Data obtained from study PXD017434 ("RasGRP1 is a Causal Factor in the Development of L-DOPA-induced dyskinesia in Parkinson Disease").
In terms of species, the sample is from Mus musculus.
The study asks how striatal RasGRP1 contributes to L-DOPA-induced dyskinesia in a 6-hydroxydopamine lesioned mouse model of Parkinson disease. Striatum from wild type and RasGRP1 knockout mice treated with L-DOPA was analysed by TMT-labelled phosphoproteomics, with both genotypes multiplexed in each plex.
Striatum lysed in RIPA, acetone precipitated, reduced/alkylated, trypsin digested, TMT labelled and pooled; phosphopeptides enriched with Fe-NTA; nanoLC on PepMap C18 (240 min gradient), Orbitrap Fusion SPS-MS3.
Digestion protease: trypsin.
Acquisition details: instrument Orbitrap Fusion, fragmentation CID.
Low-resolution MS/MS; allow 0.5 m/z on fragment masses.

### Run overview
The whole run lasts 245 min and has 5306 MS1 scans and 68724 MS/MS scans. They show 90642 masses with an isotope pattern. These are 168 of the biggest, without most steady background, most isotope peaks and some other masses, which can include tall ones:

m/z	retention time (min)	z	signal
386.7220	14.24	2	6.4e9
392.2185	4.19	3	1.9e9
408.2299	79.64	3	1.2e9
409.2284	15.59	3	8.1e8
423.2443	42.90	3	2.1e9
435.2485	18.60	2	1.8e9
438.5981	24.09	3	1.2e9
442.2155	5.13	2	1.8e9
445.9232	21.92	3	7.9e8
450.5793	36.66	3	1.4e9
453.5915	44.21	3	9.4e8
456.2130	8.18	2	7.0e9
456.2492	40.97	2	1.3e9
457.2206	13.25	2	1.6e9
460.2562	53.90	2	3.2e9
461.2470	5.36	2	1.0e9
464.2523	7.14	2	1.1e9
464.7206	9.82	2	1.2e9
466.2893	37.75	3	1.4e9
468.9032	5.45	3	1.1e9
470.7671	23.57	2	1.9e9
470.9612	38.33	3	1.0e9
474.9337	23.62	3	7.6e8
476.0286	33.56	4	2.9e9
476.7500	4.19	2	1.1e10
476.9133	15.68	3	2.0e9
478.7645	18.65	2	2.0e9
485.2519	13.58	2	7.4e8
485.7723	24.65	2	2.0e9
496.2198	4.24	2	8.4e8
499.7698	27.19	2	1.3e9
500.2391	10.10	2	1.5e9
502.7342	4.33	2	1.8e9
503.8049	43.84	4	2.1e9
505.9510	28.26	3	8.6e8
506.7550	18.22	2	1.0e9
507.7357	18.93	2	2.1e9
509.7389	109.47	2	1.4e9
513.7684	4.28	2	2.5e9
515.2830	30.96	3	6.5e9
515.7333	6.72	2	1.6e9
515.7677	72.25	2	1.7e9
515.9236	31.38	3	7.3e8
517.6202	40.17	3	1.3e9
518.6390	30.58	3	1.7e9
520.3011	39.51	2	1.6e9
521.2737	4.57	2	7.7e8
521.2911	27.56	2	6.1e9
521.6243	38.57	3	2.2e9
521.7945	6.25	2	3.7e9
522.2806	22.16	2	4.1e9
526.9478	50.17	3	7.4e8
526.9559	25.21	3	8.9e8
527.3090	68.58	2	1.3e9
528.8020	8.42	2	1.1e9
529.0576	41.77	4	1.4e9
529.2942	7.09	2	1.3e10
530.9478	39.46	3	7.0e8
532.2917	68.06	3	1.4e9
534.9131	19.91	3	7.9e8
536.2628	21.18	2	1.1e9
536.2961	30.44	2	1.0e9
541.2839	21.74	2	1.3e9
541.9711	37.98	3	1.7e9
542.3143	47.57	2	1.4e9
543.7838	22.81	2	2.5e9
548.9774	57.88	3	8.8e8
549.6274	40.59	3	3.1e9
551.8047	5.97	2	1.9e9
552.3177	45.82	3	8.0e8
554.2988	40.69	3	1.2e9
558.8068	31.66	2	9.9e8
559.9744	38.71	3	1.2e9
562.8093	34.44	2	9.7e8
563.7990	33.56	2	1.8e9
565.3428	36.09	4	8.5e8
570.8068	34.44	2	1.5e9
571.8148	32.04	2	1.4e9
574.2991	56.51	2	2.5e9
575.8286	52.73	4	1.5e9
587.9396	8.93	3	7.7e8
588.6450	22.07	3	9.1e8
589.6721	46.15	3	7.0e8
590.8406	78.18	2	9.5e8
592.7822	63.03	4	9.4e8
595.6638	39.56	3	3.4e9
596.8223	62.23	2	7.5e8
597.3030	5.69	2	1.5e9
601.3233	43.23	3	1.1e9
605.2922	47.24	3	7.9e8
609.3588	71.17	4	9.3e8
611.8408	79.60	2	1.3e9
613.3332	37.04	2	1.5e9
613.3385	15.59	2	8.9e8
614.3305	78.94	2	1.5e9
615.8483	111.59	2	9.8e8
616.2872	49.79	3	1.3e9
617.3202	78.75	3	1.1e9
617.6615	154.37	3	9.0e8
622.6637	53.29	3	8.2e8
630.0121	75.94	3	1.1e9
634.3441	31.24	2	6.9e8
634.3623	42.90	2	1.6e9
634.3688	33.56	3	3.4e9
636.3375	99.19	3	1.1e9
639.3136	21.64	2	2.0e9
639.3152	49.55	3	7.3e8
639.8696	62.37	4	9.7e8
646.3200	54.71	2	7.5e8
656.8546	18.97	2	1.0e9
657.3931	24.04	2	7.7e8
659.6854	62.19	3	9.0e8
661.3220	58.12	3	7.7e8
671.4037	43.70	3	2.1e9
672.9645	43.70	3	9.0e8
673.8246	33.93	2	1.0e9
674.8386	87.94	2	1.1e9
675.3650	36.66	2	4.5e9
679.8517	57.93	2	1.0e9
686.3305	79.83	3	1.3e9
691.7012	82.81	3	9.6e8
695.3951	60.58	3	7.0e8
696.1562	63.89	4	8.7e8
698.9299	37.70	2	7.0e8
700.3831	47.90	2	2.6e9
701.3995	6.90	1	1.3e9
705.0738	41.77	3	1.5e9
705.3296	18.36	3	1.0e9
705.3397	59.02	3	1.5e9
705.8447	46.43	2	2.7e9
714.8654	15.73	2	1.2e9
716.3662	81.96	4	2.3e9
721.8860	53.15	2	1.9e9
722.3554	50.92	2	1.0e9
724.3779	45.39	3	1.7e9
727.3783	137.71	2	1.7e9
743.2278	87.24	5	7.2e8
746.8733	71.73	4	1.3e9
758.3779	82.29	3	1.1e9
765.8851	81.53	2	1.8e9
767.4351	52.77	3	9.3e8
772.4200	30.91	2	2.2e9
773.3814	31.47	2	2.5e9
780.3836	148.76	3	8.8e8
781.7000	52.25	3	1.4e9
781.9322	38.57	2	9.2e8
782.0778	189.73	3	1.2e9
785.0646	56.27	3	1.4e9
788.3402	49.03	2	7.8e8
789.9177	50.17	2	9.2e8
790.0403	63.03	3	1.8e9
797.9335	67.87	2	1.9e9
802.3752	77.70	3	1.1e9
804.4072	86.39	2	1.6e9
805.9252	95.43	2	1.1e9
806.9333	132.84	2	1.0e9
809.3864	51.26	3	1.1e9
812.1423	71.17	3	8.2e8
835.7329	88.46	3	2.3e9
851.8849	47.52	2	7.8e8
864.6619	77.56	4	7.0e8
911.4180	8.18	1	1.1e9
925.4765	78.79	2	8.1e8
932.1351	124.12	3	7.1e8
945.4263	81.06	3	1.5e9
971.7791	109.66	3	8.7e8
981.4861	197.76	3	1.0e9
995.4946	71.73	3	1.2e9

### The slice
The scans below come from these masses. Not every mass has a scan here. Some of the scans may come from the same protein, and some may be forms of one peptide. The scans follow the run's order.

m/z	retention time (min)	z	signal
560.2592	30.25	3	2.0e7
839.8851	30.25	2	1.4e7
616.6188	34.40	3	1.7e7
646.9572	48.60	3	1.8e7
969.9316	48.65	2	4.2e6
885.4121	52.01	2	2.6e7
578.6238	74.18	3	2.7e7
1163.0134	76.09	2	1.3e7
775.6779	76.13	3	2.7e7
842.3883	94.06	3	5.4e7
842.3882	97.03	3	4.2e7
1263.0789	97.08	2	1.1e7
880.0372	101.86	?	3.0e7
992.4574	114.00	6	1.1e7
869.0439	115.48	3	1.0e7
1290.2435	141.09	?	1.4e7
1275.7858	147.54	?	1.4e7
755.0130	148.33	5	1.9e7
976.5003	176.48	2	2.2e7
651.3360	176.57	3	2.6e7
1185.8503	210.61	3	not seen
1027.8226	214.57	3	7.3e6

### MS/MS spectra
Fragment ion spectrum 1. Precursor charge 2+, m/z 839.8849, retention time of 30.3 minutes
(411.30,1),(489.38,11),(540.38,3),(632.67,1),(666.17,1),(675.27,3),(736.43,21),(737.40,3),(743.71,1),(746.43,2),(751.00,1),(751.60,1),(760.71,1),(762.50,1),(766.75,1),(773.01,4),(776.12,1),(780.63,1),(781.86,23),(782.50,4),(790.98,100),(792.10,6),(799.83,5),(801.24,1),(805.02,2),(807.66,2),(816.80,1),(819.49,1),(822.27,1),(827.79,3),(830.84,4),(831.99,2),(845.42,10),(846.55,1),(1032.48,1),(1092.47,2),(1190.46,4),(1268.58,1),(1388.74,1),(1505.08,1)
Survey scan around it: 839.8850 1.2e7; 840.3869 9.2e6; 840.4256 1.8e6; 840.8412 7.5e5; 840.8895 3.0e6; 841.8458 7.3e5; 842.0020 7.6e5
Top hit: [TMT6plex]-SGDGEST[Phospho]PVEHVR
Probability: 98%
Next best: n/a
Explained peaks:
p-98^2: 790.98
y6: 736.43
b3: 489.38
b7-98: 845.42
y10: 1190.46
p-18^2: 830.84
b5: 675.27
y4: 540.38
y6 iso1: 737.40
y7-98: 819.49
b10: 1268.58
b7-98 iso1: 846.55

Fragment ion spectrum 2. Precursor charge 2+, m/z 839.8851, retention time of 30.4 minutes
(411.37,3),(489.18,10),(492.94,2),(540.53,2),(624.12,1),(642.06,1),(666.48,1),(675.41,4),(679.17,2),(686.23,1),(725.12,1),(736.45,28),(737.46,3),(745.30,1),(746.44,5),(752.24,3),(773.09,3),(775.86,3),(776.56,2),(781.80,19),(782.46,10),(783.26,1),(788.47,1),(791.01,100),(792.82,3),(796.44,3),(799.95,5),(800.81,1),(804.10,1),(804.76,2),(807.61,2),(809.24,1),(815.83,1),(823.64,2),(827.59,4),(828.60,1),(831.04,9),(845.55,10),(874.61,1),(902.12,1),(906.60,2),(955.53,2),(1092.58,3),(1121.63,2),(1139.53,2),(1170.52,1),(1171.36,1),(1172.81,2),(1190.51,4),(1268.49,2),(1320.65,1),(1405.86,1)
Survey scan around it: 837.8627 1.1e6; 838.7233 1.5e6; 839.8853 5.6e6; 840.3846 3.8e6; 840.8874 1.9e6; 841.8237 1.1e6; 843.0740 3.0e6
The same precursor as scan 1 and at about the same time. Recurring here: that scan's b3, b5, b10, y6 and y10.
Top hit: [TMT6plex]-SGDGEST[Phospho]PVEHVR
Probability: 90%
Next best: [TMT6plex]-SGDGES[Phospho]TPVEHVR [10%]
The doubt is over which residue is modified.
Explained peaks, taking the likeliest candidate:
p-98^2: 791.01
y6: 736.45
b3: 489.18
b7-98: 845.55
p-18^2: 831.04
y10: 1190.51
b5: 675.41
y10-98: 1092.58
y6 iso1: 737.46
y3: 411.37
b9-18: 1121.63
b10: 1268.49
b9: 1139.53
y8-98: 906.60
b10-98: 1170.52
b10-98 iso1: 1171.36

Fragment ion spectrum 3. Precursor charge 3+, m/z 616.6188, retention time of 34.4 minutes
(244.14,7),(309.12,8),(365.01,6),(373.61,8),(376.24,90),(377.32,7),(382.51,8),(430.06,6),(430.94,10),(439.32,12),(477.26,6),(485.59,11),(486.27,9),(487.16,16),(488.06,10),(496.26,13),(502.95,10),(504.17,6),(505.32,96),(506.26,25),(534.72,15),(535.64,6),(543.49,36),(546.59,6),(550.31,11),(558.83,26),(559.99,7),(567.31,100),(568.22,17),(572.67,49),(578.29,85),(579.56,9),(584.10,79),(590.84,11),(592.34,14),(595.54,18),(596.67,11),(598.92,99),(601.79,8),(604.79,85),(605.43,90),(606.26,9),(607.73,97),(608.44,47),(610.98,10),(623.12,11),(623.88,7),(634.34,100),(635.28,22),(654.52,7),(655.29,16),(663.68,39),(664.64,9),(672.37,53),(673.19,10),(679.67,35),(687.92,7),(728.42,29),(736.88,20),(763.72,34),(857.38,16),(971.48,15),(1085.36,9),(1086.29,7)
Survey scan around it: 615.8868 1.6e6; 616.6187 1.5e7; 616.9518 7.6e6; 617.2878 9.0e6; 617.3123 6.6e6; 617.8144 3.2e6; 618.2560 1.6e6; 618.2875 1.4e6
Top hit: [TMT6plex]-TGSS[Phospho]TNNNEEEK[TMT6plex]
Probability: 40%
Next best: [TMT6plex]-TGS[Phospho]STNNNEEEK[TMT6plex] [35%]; [TMT6plex]-T[Phospho]GSSTNNNEEEK[TMT6plex] [10%]; [TMT6plex]-TGSST[Phospho]NNNEEEK[TMT6plex] [10%]
The doubt is over which residue is modified.
Explained peaks, taking the likeliest candidate:
y3: 634.34
b9-18^2: 598.92
b9^2: 607.73
y2: 505.32
y1: 376.24
p-98^3: 584.10
b10^2: 672.37
b8^2: 543.49
b9-98^2: 558.83
y2 iso1: 506.26
y3 iso1: 635.28
b11^2: 736.88
b6: 857.38
b7: 971.48
y6^2: 496.26
y5^2: 439.32
p-18^3: 610.98
b8: 1085.36
b7^2: 486.27
y1 iso1: 377.32
b8 iso1: 1086.29
b7-18^2: 477.26

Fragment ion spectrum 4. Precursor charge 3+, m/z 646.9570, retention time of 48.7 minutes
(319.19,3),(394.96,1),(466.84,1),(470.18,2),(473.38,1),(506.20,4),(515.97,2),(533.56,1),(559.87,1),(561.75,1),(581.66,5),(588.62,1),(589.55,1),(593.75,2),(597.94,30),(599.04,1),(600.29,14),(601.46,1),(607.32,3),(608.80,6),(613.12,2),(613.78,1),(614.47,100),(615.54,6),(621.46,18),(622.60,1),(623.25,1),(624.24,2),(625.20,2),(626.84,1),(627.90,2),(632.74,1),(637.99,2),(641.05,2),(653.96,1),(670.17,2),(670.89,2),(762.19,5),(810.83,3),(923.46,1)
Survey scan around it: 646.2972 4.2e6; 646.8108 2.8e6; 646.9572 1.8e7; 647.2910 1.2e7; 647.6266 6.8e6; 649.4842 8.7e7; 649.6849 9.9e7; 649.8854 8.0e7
Top hit: [TMT6plex]-GPSEPPDRLS[Phospho]C[Carbamidomethyl]DGSR
Probability: 99%
Next best: n/a
Explained peaks:
p-98^3: 614.47
y11-98^2: 621.46
b4: 600.29
b12-98^2: 762.19
b12^2: 810.83
y3: 319.19
b4 iso1: 601.46

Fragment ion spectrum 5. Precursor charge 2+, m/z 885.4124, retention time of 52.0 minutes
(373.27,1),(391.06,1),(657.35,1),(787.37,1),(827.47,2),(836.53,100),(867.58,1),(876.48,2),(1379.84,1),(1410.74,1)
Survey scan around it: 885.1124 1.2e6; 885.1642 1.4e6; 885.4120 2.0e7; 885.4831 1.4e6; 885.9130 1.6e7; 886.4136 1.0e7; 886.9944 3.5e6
Top hit: [TMT6plex]-EYSK[TMT6plex]S[Phospho]MDESR
Probability: 50%
Next best: [TMT6plex]-EYS[Phospho]K[TMT6plex]SMDESR [35%]; other [15%]
The doubt is over which residue is modified.
Explained peaks, taking the likeliest candidate:
p-98^2: 836.53
b8-98: 1410.74

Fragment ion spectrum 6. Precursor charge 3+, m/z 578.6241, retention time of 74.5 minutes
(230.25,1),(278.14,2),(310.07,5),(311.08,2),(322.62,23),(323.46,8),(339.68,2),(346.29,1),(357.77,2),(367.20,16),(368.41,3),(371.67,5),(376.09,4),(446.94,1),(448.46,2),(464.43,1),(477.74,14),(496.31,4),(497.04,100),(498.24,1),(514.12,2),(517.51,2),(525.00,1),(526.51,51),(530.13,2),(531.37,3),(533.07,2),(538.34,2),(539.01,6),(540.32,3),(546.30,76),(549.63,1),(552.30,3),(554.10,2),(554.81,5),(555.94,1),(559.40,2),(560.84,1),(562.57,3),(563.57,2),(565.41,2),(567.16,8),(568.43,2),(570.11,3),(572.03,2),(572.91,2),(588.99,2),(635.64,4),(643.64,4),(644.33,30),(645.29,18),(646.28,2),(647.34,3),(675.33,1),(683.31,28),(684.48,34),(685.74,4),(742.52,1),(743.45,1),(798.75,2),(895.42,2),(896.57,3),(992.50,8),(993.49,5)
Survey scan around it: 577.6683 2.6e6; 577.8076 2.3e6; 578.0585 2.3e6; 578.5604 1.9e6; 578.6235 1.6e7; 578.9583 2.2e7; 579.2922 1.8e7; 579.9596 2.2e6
Top hit: [TMT6plex]-HPPT[Phospho]PPDPSGGLPR
Probability: 99%
Next best: n/a
Explained peaks:
y10^2: 497.04
p-98^3: 546.30
b7^2: 526.51
y13^2: 684.48
b4-98: 644.33
y7: 683.31
b4-98^2: 322.62
b1: 367.20
b7-98^2: 477.74
y10: 992.50
y10 iso1: 993.49
y9: 895.42

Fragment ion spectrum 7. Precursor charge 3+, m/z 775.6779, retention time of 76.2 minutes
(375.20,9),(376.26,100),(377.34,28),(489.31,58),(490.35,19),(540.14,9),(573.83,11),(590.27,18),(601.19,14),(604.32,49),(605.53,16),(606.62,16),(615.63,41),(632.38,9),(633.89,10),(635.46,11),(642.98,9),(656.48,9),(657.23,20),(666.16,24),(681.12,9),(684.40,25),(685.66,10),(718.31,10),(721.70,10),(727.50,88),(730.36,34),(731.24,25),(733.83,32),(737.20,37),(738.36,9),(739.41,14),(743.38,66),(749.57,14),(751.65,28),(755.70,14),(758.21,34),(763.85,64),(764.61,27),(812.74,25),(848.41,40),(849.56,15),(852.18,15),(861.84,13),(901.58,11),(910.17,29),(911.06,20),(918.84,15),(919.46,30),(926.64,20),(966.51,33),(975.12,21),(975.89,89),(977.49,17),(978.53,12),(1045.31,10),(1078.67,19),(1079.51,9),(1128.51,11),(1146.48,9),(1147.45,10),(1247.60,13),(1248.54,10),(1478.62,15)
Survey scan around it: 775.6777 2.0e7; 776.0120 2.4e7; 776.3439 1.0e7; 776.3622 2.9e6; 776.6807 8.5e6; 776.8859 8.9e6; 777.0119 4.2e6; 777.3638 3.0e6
Top hit: [TMT6plex]-GS[Phospho]TESC[Carbamidomethyl]NTTTEDEDLK[TMT6plex]
Probability: 60%
Next best: [TMT6plex]-GST[Phospho]ESC[Carbamidomethyl]NTTTEDEDLK[TMT6plex] [20%]; [TMT6plex]-GSTES[Phospho]C[Carbamidomethyl]NTTTEDEDLK[TMT6plex] [15%]
The doubt is over which residue is modified.
Explained peaks, taking the likeliest candidate:
y1: 376.26
p-98^3: 743.38
y2: 489.31
y3: 604.32
y5: 848.41
b11-18^2: 730.36
b15-18^2: 966.51
y1 iso1: 377.34
b15-98^2: 926.64
y2 iso1: 490.35
y7: 1078.67
y8^2: 590.27
y6: 977.49
y5 iso1: 849.56
b14^2: 918.84
b11^2: 739.41
y6 iso1: 978.53
b8^2: 573.83
b7: 1045.31
b8: 1146.48
y7 iso1: 1079.51

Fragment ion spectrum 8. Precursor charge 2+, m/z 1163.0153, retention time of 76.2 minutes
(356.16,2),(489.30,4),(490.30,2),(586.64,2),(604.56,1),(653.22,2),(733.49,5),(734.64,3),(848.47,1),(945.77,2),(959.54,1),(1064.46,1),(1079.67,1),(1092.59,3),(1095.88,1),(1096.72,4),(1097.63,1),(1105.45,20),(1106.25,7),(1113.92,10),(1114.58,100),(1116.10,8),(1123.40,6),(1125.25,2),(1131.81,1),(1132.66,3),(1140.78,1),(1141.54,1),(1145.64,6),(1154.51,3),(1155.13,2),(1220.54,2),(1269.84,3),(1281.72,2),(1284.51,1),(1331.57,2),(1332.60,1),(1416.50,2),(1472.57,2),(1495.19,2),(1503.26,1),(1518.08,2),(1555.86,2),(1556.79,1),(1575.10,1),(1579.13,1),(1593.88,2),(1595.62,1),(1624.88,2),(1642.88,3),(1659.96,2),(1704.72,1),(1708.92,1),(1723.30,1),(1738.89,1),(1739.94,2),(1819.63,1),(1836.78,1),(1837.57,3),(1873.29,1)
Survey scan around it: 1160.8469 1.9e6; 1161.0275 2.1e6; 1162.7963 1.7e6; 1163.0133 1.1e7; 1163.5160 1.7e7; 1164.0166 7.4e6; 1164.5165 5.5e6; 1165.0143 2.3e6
Top hit: [TMT6plex]-GS[Phospho]TESC[Carbamidomethyl]NTTTEDEDLK[TMT6plex]
Probability: 50%
Next best: [TMT6plex]-GSTESC[Carbamidomethyl]NTTT[Phospho]EDEDLK[TMT6plex] [10%]; [TMT6plex]-GST[Phospho]ESC[Carbamidomethyl]NTTTEDEDLK[TMT6plex] [10%]; [TMT6plex]-GSTES[Phospho]C[Carbamidomethyl]NTTTEDEDLK[TMT6plex] [10%]; other [20%]
The doubt is over which residue is modified.
Explained peaks, taking the likeliest candidate:
p-98^2: 1113.92
y4: 733.49
y2: 489.30
y4 iso1: 734.64
b10-17: 1331.57
b2-98: 356.16
b10-17 iso1: 1332.60

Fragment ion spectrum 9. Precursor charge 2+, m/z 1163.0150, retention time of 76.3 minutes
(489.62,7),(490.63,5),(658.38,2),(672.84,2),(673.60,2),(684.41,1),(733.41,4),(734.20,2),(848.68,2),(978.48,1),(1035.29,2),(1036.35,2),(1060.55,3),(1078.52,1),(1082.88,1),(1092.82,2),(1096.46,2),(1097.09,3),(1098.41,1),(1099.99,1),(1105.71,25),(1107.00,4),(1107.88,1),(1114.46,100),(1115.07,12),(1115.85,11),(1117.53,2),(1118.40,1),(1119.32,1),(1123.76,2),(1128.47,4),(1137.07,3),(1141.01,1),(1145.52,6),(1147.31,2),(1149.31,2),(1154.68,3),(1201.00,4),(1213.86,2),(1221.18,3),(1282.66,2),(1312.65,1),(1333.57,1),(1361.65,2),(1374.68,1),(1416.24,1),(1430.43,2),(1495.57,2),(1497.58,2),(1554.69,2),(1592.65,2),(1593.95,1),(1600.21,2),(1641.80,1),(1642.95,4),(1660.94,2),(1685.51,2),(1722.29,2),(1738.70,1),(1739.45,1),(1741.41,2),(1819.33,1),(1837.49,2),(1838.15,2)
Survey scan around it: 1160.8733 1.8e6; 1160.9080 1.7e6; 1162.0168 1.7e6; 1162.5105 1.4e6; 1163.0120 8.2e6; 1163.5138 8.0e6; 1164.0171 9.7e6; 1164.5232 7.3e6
Top hit: [TMT6plex]-GS[Phospho]TESC[Carbamidomethyl]NTTTEDEDLK[TMT6plex]
Probability: 55%
Next best: [TMT6plex]-GST[Phospho]ESC[Carbamidomethyl]NTTTEDEDLK[TMT6plex] [25%]; [TMT6plex]-GSTES[Phospho]C[Carbamidomethyl]NTTTEDEDLK[TMT6plex] [5%]
The doubt is over which residue is modified.
Explained peaks, taking the likeliest candidate:
p-98^2: 1114.46
y2: 489.62
b8-18: 1128.47
y4: 733.41
y7-18: 1060.55
y5: 848.68
y11: 1554.69
b14-98: 1738.70

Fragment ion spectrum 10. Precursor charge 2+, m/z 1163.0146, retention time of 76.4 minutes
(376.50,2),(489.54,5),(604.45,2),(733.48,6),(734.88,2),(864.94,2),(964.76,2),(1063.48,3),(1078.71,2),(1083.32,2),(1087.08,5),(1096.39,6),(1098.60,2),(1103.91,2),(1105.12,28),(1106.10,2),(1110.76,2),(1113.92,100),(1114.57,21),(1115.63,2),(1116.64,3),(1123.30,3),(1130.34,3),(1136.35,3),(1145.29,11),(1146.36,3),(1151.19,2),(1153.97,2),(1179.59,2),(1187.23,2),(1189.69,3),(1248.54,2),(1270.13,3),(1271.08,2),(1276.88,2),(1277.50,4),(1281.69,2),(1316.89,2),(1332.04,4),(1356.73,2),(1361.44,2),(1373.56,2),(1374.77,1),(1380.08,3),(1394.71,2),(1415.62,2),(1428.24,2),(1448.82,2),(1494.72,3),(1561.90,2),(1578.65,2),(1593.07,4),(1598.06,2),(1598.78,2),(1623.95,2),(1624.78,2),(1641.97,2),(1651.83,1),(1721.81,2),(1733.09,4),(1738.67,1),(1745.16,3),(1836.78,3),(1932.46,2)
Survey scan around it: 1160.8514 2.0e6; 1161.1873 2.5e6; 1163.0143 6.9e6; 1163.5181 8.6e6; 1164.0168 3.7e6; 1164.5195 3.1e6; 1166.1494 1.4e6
Top hit: [TMT6plex]-GS[Phospho]TESC[Carbamidomethyl]NTTTEDEDLK[TMT6plex]
Probability: 50%
Next best: [TMT6plex]-GST[Phospho]ESC[Carbamidomethyl]NTTTEDEDLK[TMT6plex] [30%]; [TMT6plex]-GSTES[Phospho]C[Carbamidomethyl]NTTTEDEDLK[TMT6plex] [15%]
The doubt is over which residue is modified.
Explained peaks, taking the likeliest candidate:
p-98^2: 1113.92
y4: 733.48
y2: 489.54
b14: 1836.78
b12-98: 1494.72
y10: 1394.71
y12: 1641.97
p-18^2: 1153.97
y7: 1078.71
y3: 604.45
b14-98: 1738.67

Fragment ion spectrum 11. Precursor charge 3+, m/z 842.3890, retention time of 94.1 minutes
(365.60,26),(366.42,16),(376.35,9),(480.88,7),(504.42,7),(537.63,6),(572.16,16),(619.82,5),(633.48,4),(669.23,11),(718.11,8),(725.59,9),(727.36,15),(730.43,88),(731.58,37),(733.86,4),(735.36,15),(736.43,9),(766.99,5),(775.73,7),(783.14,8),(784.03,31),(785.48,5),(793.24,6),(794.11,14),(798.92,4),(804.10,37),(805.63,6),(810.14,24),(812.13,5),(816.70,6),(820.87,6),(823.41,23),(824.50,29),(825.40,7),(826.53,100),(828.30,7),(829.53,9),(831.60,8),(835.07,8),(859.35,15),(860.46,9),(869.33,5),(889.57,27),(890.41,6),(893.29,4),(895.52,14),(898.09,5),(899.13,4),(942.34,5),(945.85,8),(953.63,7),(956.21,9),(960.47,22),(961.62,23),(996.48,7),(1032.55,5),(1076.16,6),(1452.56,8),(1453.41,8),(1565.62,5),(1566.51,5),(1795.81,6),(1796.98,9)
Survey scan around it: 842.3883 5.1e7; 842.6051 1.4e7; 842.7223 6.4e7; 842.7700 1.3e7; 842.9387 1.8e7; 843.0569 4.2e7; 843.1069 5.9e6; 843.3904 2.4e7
Top hit: [TMT6plex]-SSPAYC[Carbamidomethyl]TS[Phospho]SSDITEPEQK[TMT6plex]
Probability: 50%
Next best: [TMT6plex]-SSPAYC[Carbamidomethyl]TSS[Phospho]SDITEPEQK[TMT6plex] [35%]; [TMT6plex]-SSPAYC[Carbamidomethyl]TSSS[Phospho]DITEPEQK[TMT6plex] [10%]
The doubt is over which residue is modified.
Explained peaks, taking the likeliest candidate:
y4: 730.43
y4 iso1: 731.58
b14-18^2: 889.57
y4^2: 365.60
p-98^3: 810.14
y6: 960.47
b4: 572.16
b5: 735.36
y5: 859.35
b6: 895.52
b10^2: 669.23
y5 iso1: 860.46
y1: 376.35
b5 iso1: 736.43
b12^2: 783.14
b11 iso1: 1453.41
b11: 1452.56
b7: 996.48
y6^2: 480.88
y2: 504.42
b14: 1795.81
b15-98^2: 898.09
b12 iso1: 1566.51
y6-18: 942.34
y12-98^2: 766.99
b12: 1565.62
y3: 633.48

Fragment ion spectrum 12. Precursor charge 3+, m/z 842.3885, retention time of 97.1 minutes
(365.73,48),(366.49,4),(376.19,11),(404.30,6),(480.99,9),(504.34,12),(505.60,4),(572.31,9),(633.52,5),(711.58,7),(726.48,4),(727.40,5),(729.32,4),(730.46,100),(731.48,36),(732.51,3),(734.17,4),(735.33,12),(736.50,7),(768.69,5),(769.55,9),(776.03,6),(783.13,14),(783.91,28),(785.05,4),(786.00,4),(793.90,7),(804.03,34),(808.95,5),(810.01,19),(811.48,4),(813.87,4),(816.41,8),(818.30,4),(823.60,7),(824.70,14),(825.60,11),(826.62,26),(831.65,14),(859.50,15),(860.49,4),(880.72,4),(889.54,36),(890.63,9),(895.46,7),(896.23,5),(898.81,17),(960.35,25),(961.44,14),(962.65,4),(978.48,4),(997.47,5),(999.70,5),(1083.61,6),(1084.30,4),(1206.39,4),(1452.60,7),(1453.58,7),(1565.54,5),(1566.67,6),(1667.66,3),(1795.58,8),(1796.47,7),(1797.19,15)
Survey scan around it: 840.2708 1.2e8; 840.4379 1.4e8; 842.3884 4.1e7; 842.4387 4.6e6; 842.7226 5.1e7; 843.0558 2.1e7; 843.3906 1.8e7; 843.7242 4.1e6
Top hit: [TMT6plex]-SSPAYC[Carbamidomethyl]TSS[Phospho]SDITEPEQK[TMT6plex]
Probability: 50%
Next best: [TMT6plex]-SSPAYC[Carbamidomethyl]TSSS[Phospho]DITEPEQK[TMT6plex] [30%]; [TMT6plex]-SSPAYC[Carbamidomethyl]TS[Phospho]SSDITEPEQK[TMT6plex] [15%]; [TMT6plex]-SSPAYC[Carbamidomethyl]T[Phospho]SSSDITEPEQK[TMT6plex] [5%]
The doubt is over which residue is modified.
Explained peaks, taking the likeliest candidate:
y4: 730.46
y4^2: 365.73
y4 iso1: 731.48
b14-18^2: 889.54
y6: 960.35
p-98^3: 810.01
b14^2: 898.81
y5: 859.50
b13-18^2: 824.70
b12^2: 783.13
y6 iso1: 961.44
b5: 735.33
y2: 504.34
y1 or a2: 376.19
y6^2: 480.99
b4: 572.31
b14: 1795.58
b6: 895.46
b11: 1452.60
b14 iso1: 1796.47
b5 iso1: 736.50
b11 iso1: 1453.58
b8: 1083.61
b12 iso1: 1566.67
b2: 404.30
b12: 1565.54
b7-18: 978.48
y5 iso1: 860.49

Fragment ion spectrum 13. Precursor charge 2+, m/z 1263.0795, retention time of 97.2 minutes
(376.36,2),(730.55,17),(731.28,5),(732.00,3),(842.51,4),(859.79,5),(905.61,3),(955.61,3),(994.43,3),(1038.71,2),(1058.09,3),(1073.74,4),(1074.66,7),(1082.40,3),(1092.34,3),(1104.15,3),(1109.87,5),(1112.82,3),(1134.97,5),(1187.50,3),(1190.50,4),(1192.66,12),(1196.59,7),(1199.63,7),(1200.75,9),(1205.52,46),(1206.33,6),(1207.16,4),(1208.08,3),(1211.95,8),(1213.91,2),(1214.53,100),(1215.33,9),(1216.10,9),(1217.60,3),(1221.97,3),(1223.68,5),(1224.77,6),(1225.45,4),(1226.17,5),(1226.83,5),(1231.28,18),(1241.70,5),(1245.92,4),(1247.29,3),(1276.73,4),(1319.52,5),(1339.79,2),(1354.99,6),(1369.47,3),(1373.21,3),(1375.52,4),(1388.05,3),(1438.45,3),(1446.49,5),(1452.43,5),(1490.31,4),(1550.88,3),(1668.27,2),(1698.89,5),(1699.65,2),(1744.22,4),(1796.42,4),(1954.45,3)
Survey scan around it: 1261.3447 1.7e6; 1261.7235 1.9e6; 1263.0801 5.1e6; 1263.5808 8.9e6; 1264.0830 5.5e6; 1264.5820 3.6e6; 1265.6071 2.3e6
Top hit: [TMT6plex]-SS[Phospho]PAYC[Carbamidomethyl]TSSSDITEPEQK[TMT6plex]
Probability: 50%
Next best: [TMT6plex]-S[Phospho]SPAYC[Carbamidomethyl]TSSSDITEPEQK[TMT6plex] [20%]; other [30%]
The doubt is over which residue is modified.
Explained peaks, taking the likeliest candidate:
p-98^2: 1214.53
y4: 730.55
b11: 1452.43
b10-18: 1319.52
y5-17: 842.51
y7: 1073.74
y12: 1550.88
y1: 376.36

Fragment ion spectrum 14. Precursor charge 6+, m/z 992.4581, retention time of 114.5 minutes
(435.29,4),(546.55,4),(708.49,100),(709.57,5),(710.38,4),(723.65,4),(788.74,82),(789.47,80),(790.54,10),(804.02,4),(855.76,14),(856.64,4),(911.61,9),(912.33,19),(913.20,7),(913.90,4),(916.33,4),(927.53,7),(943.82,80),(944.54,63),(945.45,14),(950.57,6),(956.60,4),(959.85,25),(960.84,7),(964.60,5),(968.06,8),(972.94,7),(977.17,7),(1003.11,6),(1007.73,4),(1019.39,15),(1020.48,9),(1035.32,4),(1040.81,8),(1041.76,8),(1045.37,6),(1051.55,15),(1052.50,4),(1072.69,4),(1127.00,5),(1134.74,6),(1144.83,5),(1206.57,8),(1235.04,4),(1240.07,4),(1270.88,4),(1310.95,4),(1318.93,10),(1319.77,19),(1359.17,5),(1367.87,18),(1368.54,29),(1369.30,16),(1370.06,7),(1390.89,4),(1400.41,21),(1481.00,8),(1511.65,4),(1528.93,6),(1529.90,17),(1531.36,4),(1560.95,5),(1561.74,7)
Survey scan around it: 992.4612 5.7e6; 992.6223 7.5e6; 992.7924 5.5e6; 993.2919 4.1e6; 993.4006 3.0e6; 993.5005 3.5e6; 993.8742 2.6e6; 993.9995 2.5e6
Top hit: none found

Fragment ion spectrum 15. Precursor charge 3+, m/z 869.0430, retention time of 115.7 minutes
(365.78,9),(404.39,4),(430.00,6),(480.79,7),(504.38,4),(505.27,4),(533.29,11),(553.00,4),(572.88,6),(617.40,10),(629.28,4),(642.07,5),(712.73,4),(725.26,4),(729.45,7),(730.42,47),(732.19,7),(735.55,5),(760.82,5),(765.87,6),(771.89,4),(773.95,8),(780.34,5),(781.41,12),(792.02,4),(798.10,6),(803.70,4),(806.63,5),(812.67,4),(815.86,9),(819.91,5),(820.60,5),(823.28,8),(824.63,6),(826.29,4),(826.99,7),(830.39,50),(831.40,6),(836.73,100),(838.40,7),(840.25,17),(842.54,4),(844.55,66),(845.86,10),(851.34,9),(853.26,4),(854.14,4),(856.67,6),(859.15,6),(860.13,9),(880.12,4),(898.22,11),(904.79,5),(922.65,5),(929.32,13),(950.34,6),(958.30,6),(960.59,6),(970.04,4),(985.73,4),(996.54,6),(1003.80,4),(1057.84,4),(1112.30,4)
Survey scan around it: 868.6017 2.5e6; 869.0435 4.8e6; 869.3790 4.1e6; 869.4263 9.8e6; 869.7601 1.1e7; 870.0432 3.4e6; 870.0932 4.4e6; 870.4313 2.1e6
Top hit: [TMT6plex]-SSPAYC[Carbamidomethyl]TS[Phospho]SS[Phospho]DITEPEQK[TMT6plex]
Probability: 30%
Next best: [TMT6plex]-SSPAYC[Carbamidomethyl]TS[Phospho]S[Phospho]SDITEPEQK[TMT6plex] [15%]; [TMT6plex]-SSPAYC[Carbamidomethyl]TSS[Phospho]S[Phospho]DITEPEQK[TMT6plex] [15%]; [TMT6plex]-SSPAYC[Carbamidomethyl]T[Phospho]SSS[Phospho]DITEPEQK[TMT6plex] [10%]; other [30%]
The doubt is over which residue is modified.
Explained peaks, taking the likeliest candidate:
p-98^3: 836.73
y4: 730.42
b14-18^2: 929.32
b8-98^2: 533.29
y4^2: 365.78
y6: 960.59
b7: 996.54
y2: 504.38

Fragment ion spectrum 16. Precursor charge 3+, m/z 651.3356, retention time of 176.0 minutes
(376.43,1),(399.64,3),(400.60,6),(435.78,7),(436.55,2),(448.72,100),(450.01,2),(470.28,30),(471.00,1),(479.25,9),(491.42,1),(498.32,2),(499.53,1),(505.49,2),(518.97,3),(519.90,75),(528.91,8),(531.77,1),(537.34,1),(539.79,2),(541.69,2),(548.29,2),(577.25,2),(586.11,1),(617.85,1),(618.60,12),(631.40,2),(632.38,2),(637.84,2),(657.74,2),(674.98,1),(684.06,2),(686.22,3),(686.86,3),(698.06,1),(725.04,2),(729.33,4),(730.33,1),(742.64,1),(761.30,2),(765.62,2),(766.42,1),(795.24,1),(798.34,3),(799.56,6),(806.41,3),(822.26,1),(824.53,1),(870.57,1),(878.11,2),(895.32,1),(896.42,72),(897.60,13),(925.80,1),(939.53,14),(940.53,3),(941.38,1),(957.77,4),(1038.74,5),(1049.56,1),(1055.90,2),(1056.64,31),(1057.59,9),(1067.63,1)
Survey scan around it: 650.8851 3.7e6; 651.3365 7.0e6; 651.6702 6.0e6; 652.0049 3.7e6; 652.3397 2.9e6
Top hit: [TMT6plex]-DLDLLASVPSPSSVS[Phospho]R
Probability: 40%
Next best: [TMT6plex]-DLDLLASVPSPSS[Phospho]VSR [35%]; [TMT6plex]-DLDLLASVPS[Phospho]PSSVSR [15%]
The doubt is over which residue is modified.
Explained peaks, taking the likeliest candidate:
y8^2: 448.72
b8-18^2: 519.90
y8: 896.42
b8: 1056.64
b7-18: 939.53
y8 iso1: 897.60
p-98^3: 618.60
b8 iso1: 1057.59
b7^2: 479.25
b8-18: 1038.74
b7: 957.77
b7-18 iso1: 940.53
y8-98: 798.34

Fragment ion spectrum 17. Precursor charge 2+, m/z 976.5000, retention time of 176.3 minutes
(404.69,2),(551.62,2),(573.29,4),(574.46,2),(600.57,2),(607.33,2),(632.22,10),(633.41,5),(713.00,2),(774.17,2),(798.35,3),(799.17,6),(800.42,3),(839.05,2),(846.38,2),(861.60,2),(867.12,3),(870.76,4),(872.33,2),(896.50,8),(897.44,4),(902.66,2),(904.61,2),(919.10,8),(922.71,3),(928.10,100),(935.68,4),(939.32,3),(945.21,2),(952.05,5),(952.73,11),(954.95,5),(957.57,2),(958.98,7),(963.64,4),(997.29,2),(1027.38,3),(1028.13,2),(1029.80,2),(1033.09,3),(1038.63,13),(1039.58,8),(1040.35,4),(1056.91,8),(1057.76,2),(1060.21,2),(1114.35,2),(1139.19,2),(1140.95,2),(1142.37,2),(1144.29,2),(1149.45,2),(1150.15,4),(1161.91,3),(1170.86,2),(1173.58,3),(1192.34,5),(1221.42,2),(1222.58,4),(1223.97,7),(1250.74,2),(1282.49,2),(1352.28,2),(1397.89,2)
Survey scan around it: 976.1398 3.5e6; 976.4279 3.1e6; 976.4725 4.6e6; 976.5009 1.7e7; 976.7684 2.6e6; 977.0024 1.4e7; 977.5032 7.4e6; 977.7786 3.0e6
Top hit: [TMT6plex]-DLDLLASVPS[Phospho]PSSVSR
Probability: 80%
Next best: other [20%]
Explained peaks:
b8-18: 1038.63
y6: 632.22
y8: 896.50
b8-18 iso1: 1039.58
b8: 1056.91
y7: 799.17
y6 iso1: 633.41
b3: 573.29
b10-98: 1222.58
y8-98: 798.35
b7: 957.57
b8 iso1: 1057.76

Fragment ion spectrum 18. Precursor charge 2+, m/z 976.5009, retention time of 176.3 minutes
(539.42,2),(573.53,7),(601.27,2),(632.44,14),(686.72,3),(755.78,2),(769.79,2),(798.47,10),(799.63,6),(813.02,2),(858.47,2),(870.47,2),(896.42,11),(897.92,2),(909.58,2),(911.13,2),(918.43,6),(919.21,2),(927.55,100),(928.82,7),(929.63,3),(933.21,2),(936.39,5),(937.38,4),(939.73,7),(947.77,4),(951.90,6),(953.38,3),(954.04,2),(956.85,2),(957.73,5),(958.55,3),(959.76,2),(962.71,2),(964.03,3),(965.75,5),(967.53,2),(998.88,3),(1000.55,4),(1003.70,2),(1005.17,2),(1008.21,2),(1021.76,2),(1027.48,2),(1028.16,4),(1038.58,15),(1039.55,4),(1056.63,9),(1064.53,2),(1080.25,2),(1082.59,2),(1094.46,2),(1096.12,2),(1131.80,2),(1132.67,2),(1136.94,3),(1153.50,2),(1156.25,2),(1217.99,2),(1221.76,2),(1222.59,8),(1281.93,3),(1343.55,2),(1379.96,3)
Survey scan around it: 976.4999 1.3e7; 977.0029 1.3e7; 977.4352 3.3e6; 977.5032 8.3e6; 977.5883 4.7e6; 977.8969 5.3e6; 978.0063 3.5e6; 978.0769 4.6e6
Top hit: [TMT6plex]-DLDLLASVPS[Phospho]PSSVSR
Probability: 95%
Next best: n/a
Explained peaks:
p-98^2: 927.55
b8-18: 1038.58
y6: 632.44
y8: 896.42
y8-98: 798.47
b8: 1056.63
b10-98: 1222.59
b3: 573.53
b7-18: 939.73
b7: 957.73
b8-18 iso1: 1039.55
b7 iso1: 958.55
y13-98: 1281.93
y13: 1379.96
b4: 686.72
y10-18: 1064.53
b6: 870.47
y10: 1082.59

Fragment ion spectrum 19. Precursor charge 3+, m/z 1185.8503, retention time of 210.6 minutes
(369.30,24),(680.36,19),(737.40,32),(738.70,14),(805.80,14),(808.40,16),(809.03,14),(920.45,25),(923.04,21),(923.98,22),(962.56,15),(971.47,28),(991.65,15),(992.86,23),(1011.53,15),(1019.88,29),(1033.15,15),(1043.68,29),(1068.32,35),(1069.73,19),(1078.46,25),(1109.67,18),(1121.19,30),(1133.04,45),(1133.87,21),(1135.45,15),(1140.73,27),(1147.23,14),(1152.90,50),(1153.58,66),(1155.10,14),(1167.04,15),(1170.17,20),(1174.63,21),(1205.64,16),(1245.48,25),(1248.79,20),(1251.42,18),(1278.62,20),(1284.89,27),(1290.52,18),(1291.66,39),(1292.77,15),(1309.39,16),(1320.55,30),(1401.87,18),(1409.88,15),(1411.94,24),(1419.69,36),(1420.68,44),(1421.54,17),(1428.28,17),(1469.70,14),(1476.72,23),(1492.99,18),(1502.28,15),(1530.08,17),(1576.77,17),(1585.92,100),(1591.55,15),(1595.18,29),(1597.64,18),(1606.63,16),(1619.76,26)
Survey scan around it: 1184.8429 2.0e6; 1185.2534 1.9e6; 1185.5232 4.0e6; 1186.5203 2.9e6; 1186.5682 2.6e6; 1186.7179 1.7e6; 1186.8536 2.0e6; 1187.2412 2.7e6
Top hit: not identified

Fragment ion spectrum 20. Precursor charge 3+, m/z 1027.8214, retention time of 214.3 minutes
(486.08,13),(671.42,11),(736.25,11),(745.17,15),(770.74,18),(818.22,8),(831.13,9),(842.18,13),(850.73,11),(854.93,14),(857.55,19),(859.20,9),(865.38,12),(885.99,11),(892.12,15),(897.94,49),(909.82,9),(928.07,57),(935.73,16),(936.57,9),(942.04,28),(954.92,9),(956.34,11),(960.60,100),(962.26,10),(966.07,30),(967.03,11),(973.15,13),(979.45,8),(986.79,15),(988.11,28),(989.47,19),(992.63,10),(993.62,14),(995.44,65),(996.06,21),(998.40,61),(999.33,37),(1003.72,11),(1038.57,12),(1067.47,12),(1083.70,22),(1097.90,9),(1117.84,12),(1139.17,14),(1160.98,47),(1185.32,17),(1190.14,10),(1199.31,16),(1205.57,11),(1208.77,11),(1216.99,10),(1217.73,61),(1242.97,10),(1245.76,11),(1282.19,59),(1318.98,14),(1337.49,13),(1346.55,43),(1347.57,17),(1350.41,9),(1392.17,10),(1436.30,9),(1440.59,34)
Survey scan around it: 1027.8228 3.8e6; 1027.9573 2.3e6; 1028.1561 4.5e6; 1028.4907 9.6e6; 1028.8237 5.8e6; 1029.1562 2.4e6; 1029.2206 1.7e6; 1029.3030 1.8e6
Top hit: [TMT6plex]-AIEQADLLQEEDES[Phospho]PRSVLEEMGLA
Probability: 85%
Next best: other [15%]
Explained peaks:
p-98^3: 995.44
b18^2: 1160.98
b21^2: 1346.55
b23^2: 1440.59
b8: 1083.70
b15^2: 989.47
b6 or b13^2: 857.55
b14-98^2: 892.12
b16^2: 1067.47
b4: 671.42
b19^2: 1216.99

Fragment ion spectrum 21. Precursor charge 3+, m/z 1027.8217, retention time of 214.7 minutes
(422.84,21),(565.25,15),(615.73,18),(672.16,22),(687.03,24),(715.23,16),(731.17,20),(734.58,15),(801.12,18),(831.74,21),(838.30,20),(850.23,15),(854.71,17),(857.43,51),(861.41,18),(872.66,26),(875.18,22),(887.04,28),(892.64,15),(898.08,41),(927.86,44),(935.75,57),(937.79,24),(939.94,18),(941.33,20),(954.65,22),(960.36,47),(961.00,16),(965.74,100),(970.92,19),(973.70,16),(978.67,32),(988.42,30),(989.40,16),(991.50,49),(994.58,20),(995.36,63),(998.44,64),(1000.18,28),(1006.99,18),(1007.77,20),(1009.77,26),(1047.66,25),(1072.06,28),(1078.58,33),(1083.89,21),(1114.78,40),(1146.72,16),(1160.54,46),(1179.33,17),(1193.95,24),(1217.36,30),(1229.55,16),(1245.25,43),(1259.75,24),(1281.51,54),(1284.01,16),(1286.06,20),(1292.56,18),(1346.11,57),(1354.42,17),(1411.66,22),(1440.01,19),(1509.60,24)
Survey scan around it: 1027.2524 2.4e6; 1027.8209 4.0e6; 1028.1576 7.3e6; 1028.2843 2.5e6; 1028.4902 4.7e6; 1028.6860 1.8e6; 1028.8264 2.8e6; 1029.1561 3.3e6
Same precursor as scan 20 and at about the same time. Shared peaks include scan 20's b18^2, b19^2 and b21^2.
Top hit: [TMT6plex]-AIEQADLLQEEDES[Phospho]PRSVLEEMGLA
Probability: 95%
Next best: [TMT6plex]-AIEQADLLQEEDESPRS[Phospho]VLEEMGLA [5%]
The doubt is over which residue is modified.
Explained peaks, taking the likeliest candidate:
p-98^3: 995.36
b21^2: 1346.11
y16^2: 935.75
b20^2: 1281.51
b6 or b13^2: 857.43
b18^2: 1160.54
b19^2: 1217.36
y16-98^2: 887.04
y17^2: 1000.18
y18-18^2: 1047.66
b22^2: 1411.66
b14^2: 941.33
y18-98^2: 1007.77
y8: 861.41

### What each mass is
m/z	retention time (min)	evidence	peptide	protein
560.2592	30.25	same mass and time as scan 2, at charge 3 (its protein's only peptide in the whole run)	[TMT6plex]-SGDGEST[Phospho]PVEHVR (site uncertain)	Cyfip1 (rests on one peptide)
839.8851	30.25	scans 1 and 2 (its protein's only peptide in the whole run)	[TMT6plex]-SGDGEST[Phospho]PVEHVR	Cyfip1 (rests on one peptide)
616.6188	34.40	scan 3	[TMT6plex]-TGSS[Phospho]TNNNEEEK[TMT6plex] (site uncertain)	Gabbr1
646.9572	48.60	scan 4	[TMT6plex]-GPSEPPDRLS[Phospho]C[Carbamidomethyl]DGSR	Gabbr1
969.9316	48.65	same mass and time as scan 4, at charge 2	[TMT6plex]-GPSEPPDRLS[Phospho]C[Carbamidomethyl]DGSR	Gabbr1
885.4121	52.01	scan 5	[TMT6plex]-EYSK[TMT6plex]S[Phospho]MDESR (site uncertain)	Syngap1
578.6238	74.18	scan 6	[TMT6plex]-HPPT[Phospho]PPDPSGGLPR	Gabbr1
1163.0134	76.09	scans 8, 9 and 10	[TMT6plex]-GS[Phospho]TESC[Carbamidomethyl]NTTTEDEDLK[TMT6plex] (site uncertain)	Camk2g
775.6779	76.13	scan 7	[TMT6plex]-GS[Phospho]TESC[Carbamidomethyl]NTTTEDEDLK[TMT6plex] (site uncertain)	Camk2g
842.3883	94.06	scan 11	[TMT6plex]-SSPAYC[Carbamidomethyl]TS[Phospho]SSDITEPEQK[TMT6plex] (site uncertain)	Syngap1
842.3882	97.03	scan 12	[TMT6plex]-SSPAYC[Carbamidomethyl]TSS[Phospho]SDITEPEQK[TMT6plex] (site uncertain)	Syngap1
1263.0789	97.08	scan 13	[TMT6plex]-SS[Phospho]PAYC[Carbamidomethyl]TSSSDITEPEQK[TMT6plex] (uncertain)	Syngap1, if the peptide is right
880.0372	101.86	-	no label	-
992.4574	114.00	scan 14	no label	-
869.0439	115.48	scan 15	[TMT6plex]-SSPAYC[Carbamidomethyl]TS[Phospho]SS[Phospho]DITEPEQK[TMT6plex] (only a guess)	Syngap1, if the peptide is right
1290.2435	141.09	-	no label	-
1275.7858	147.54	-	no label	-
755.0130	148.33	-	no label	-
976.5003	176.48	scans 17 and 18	[TMT6plex]-DLDLLASVPS[Phospho]PSSVSR	Smap2
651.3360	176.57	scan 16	[TMT6plex]-DLDLLASVPSPSSVS[Phospho]R (site uncertain)	Smap2
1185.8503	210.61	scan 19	no label	-
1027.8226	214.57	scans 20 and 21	[TMT6plex]-AIEQADLLQEEDES[Phospho]PRSVLEEMGLA (site uncertain)	Ap1s1

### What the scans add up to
- Scans 3, 4 and 6: 3 peptides of Gamma-aminobutyric acid type B receptor subunit 1 (Gabbr1, Q9WV18). These scans cover residues 875-886 and 926-954 of its 960 residues.
- Scans 5, 11 and 12: 2 peptides of Ras/Rap GTPase-activating protein SynGAP (Syngap1, F6SEU4). These scans cover residues 816-833 and 1179-1188 of its 1340 residues. Scans 13 and 15 may belong here too.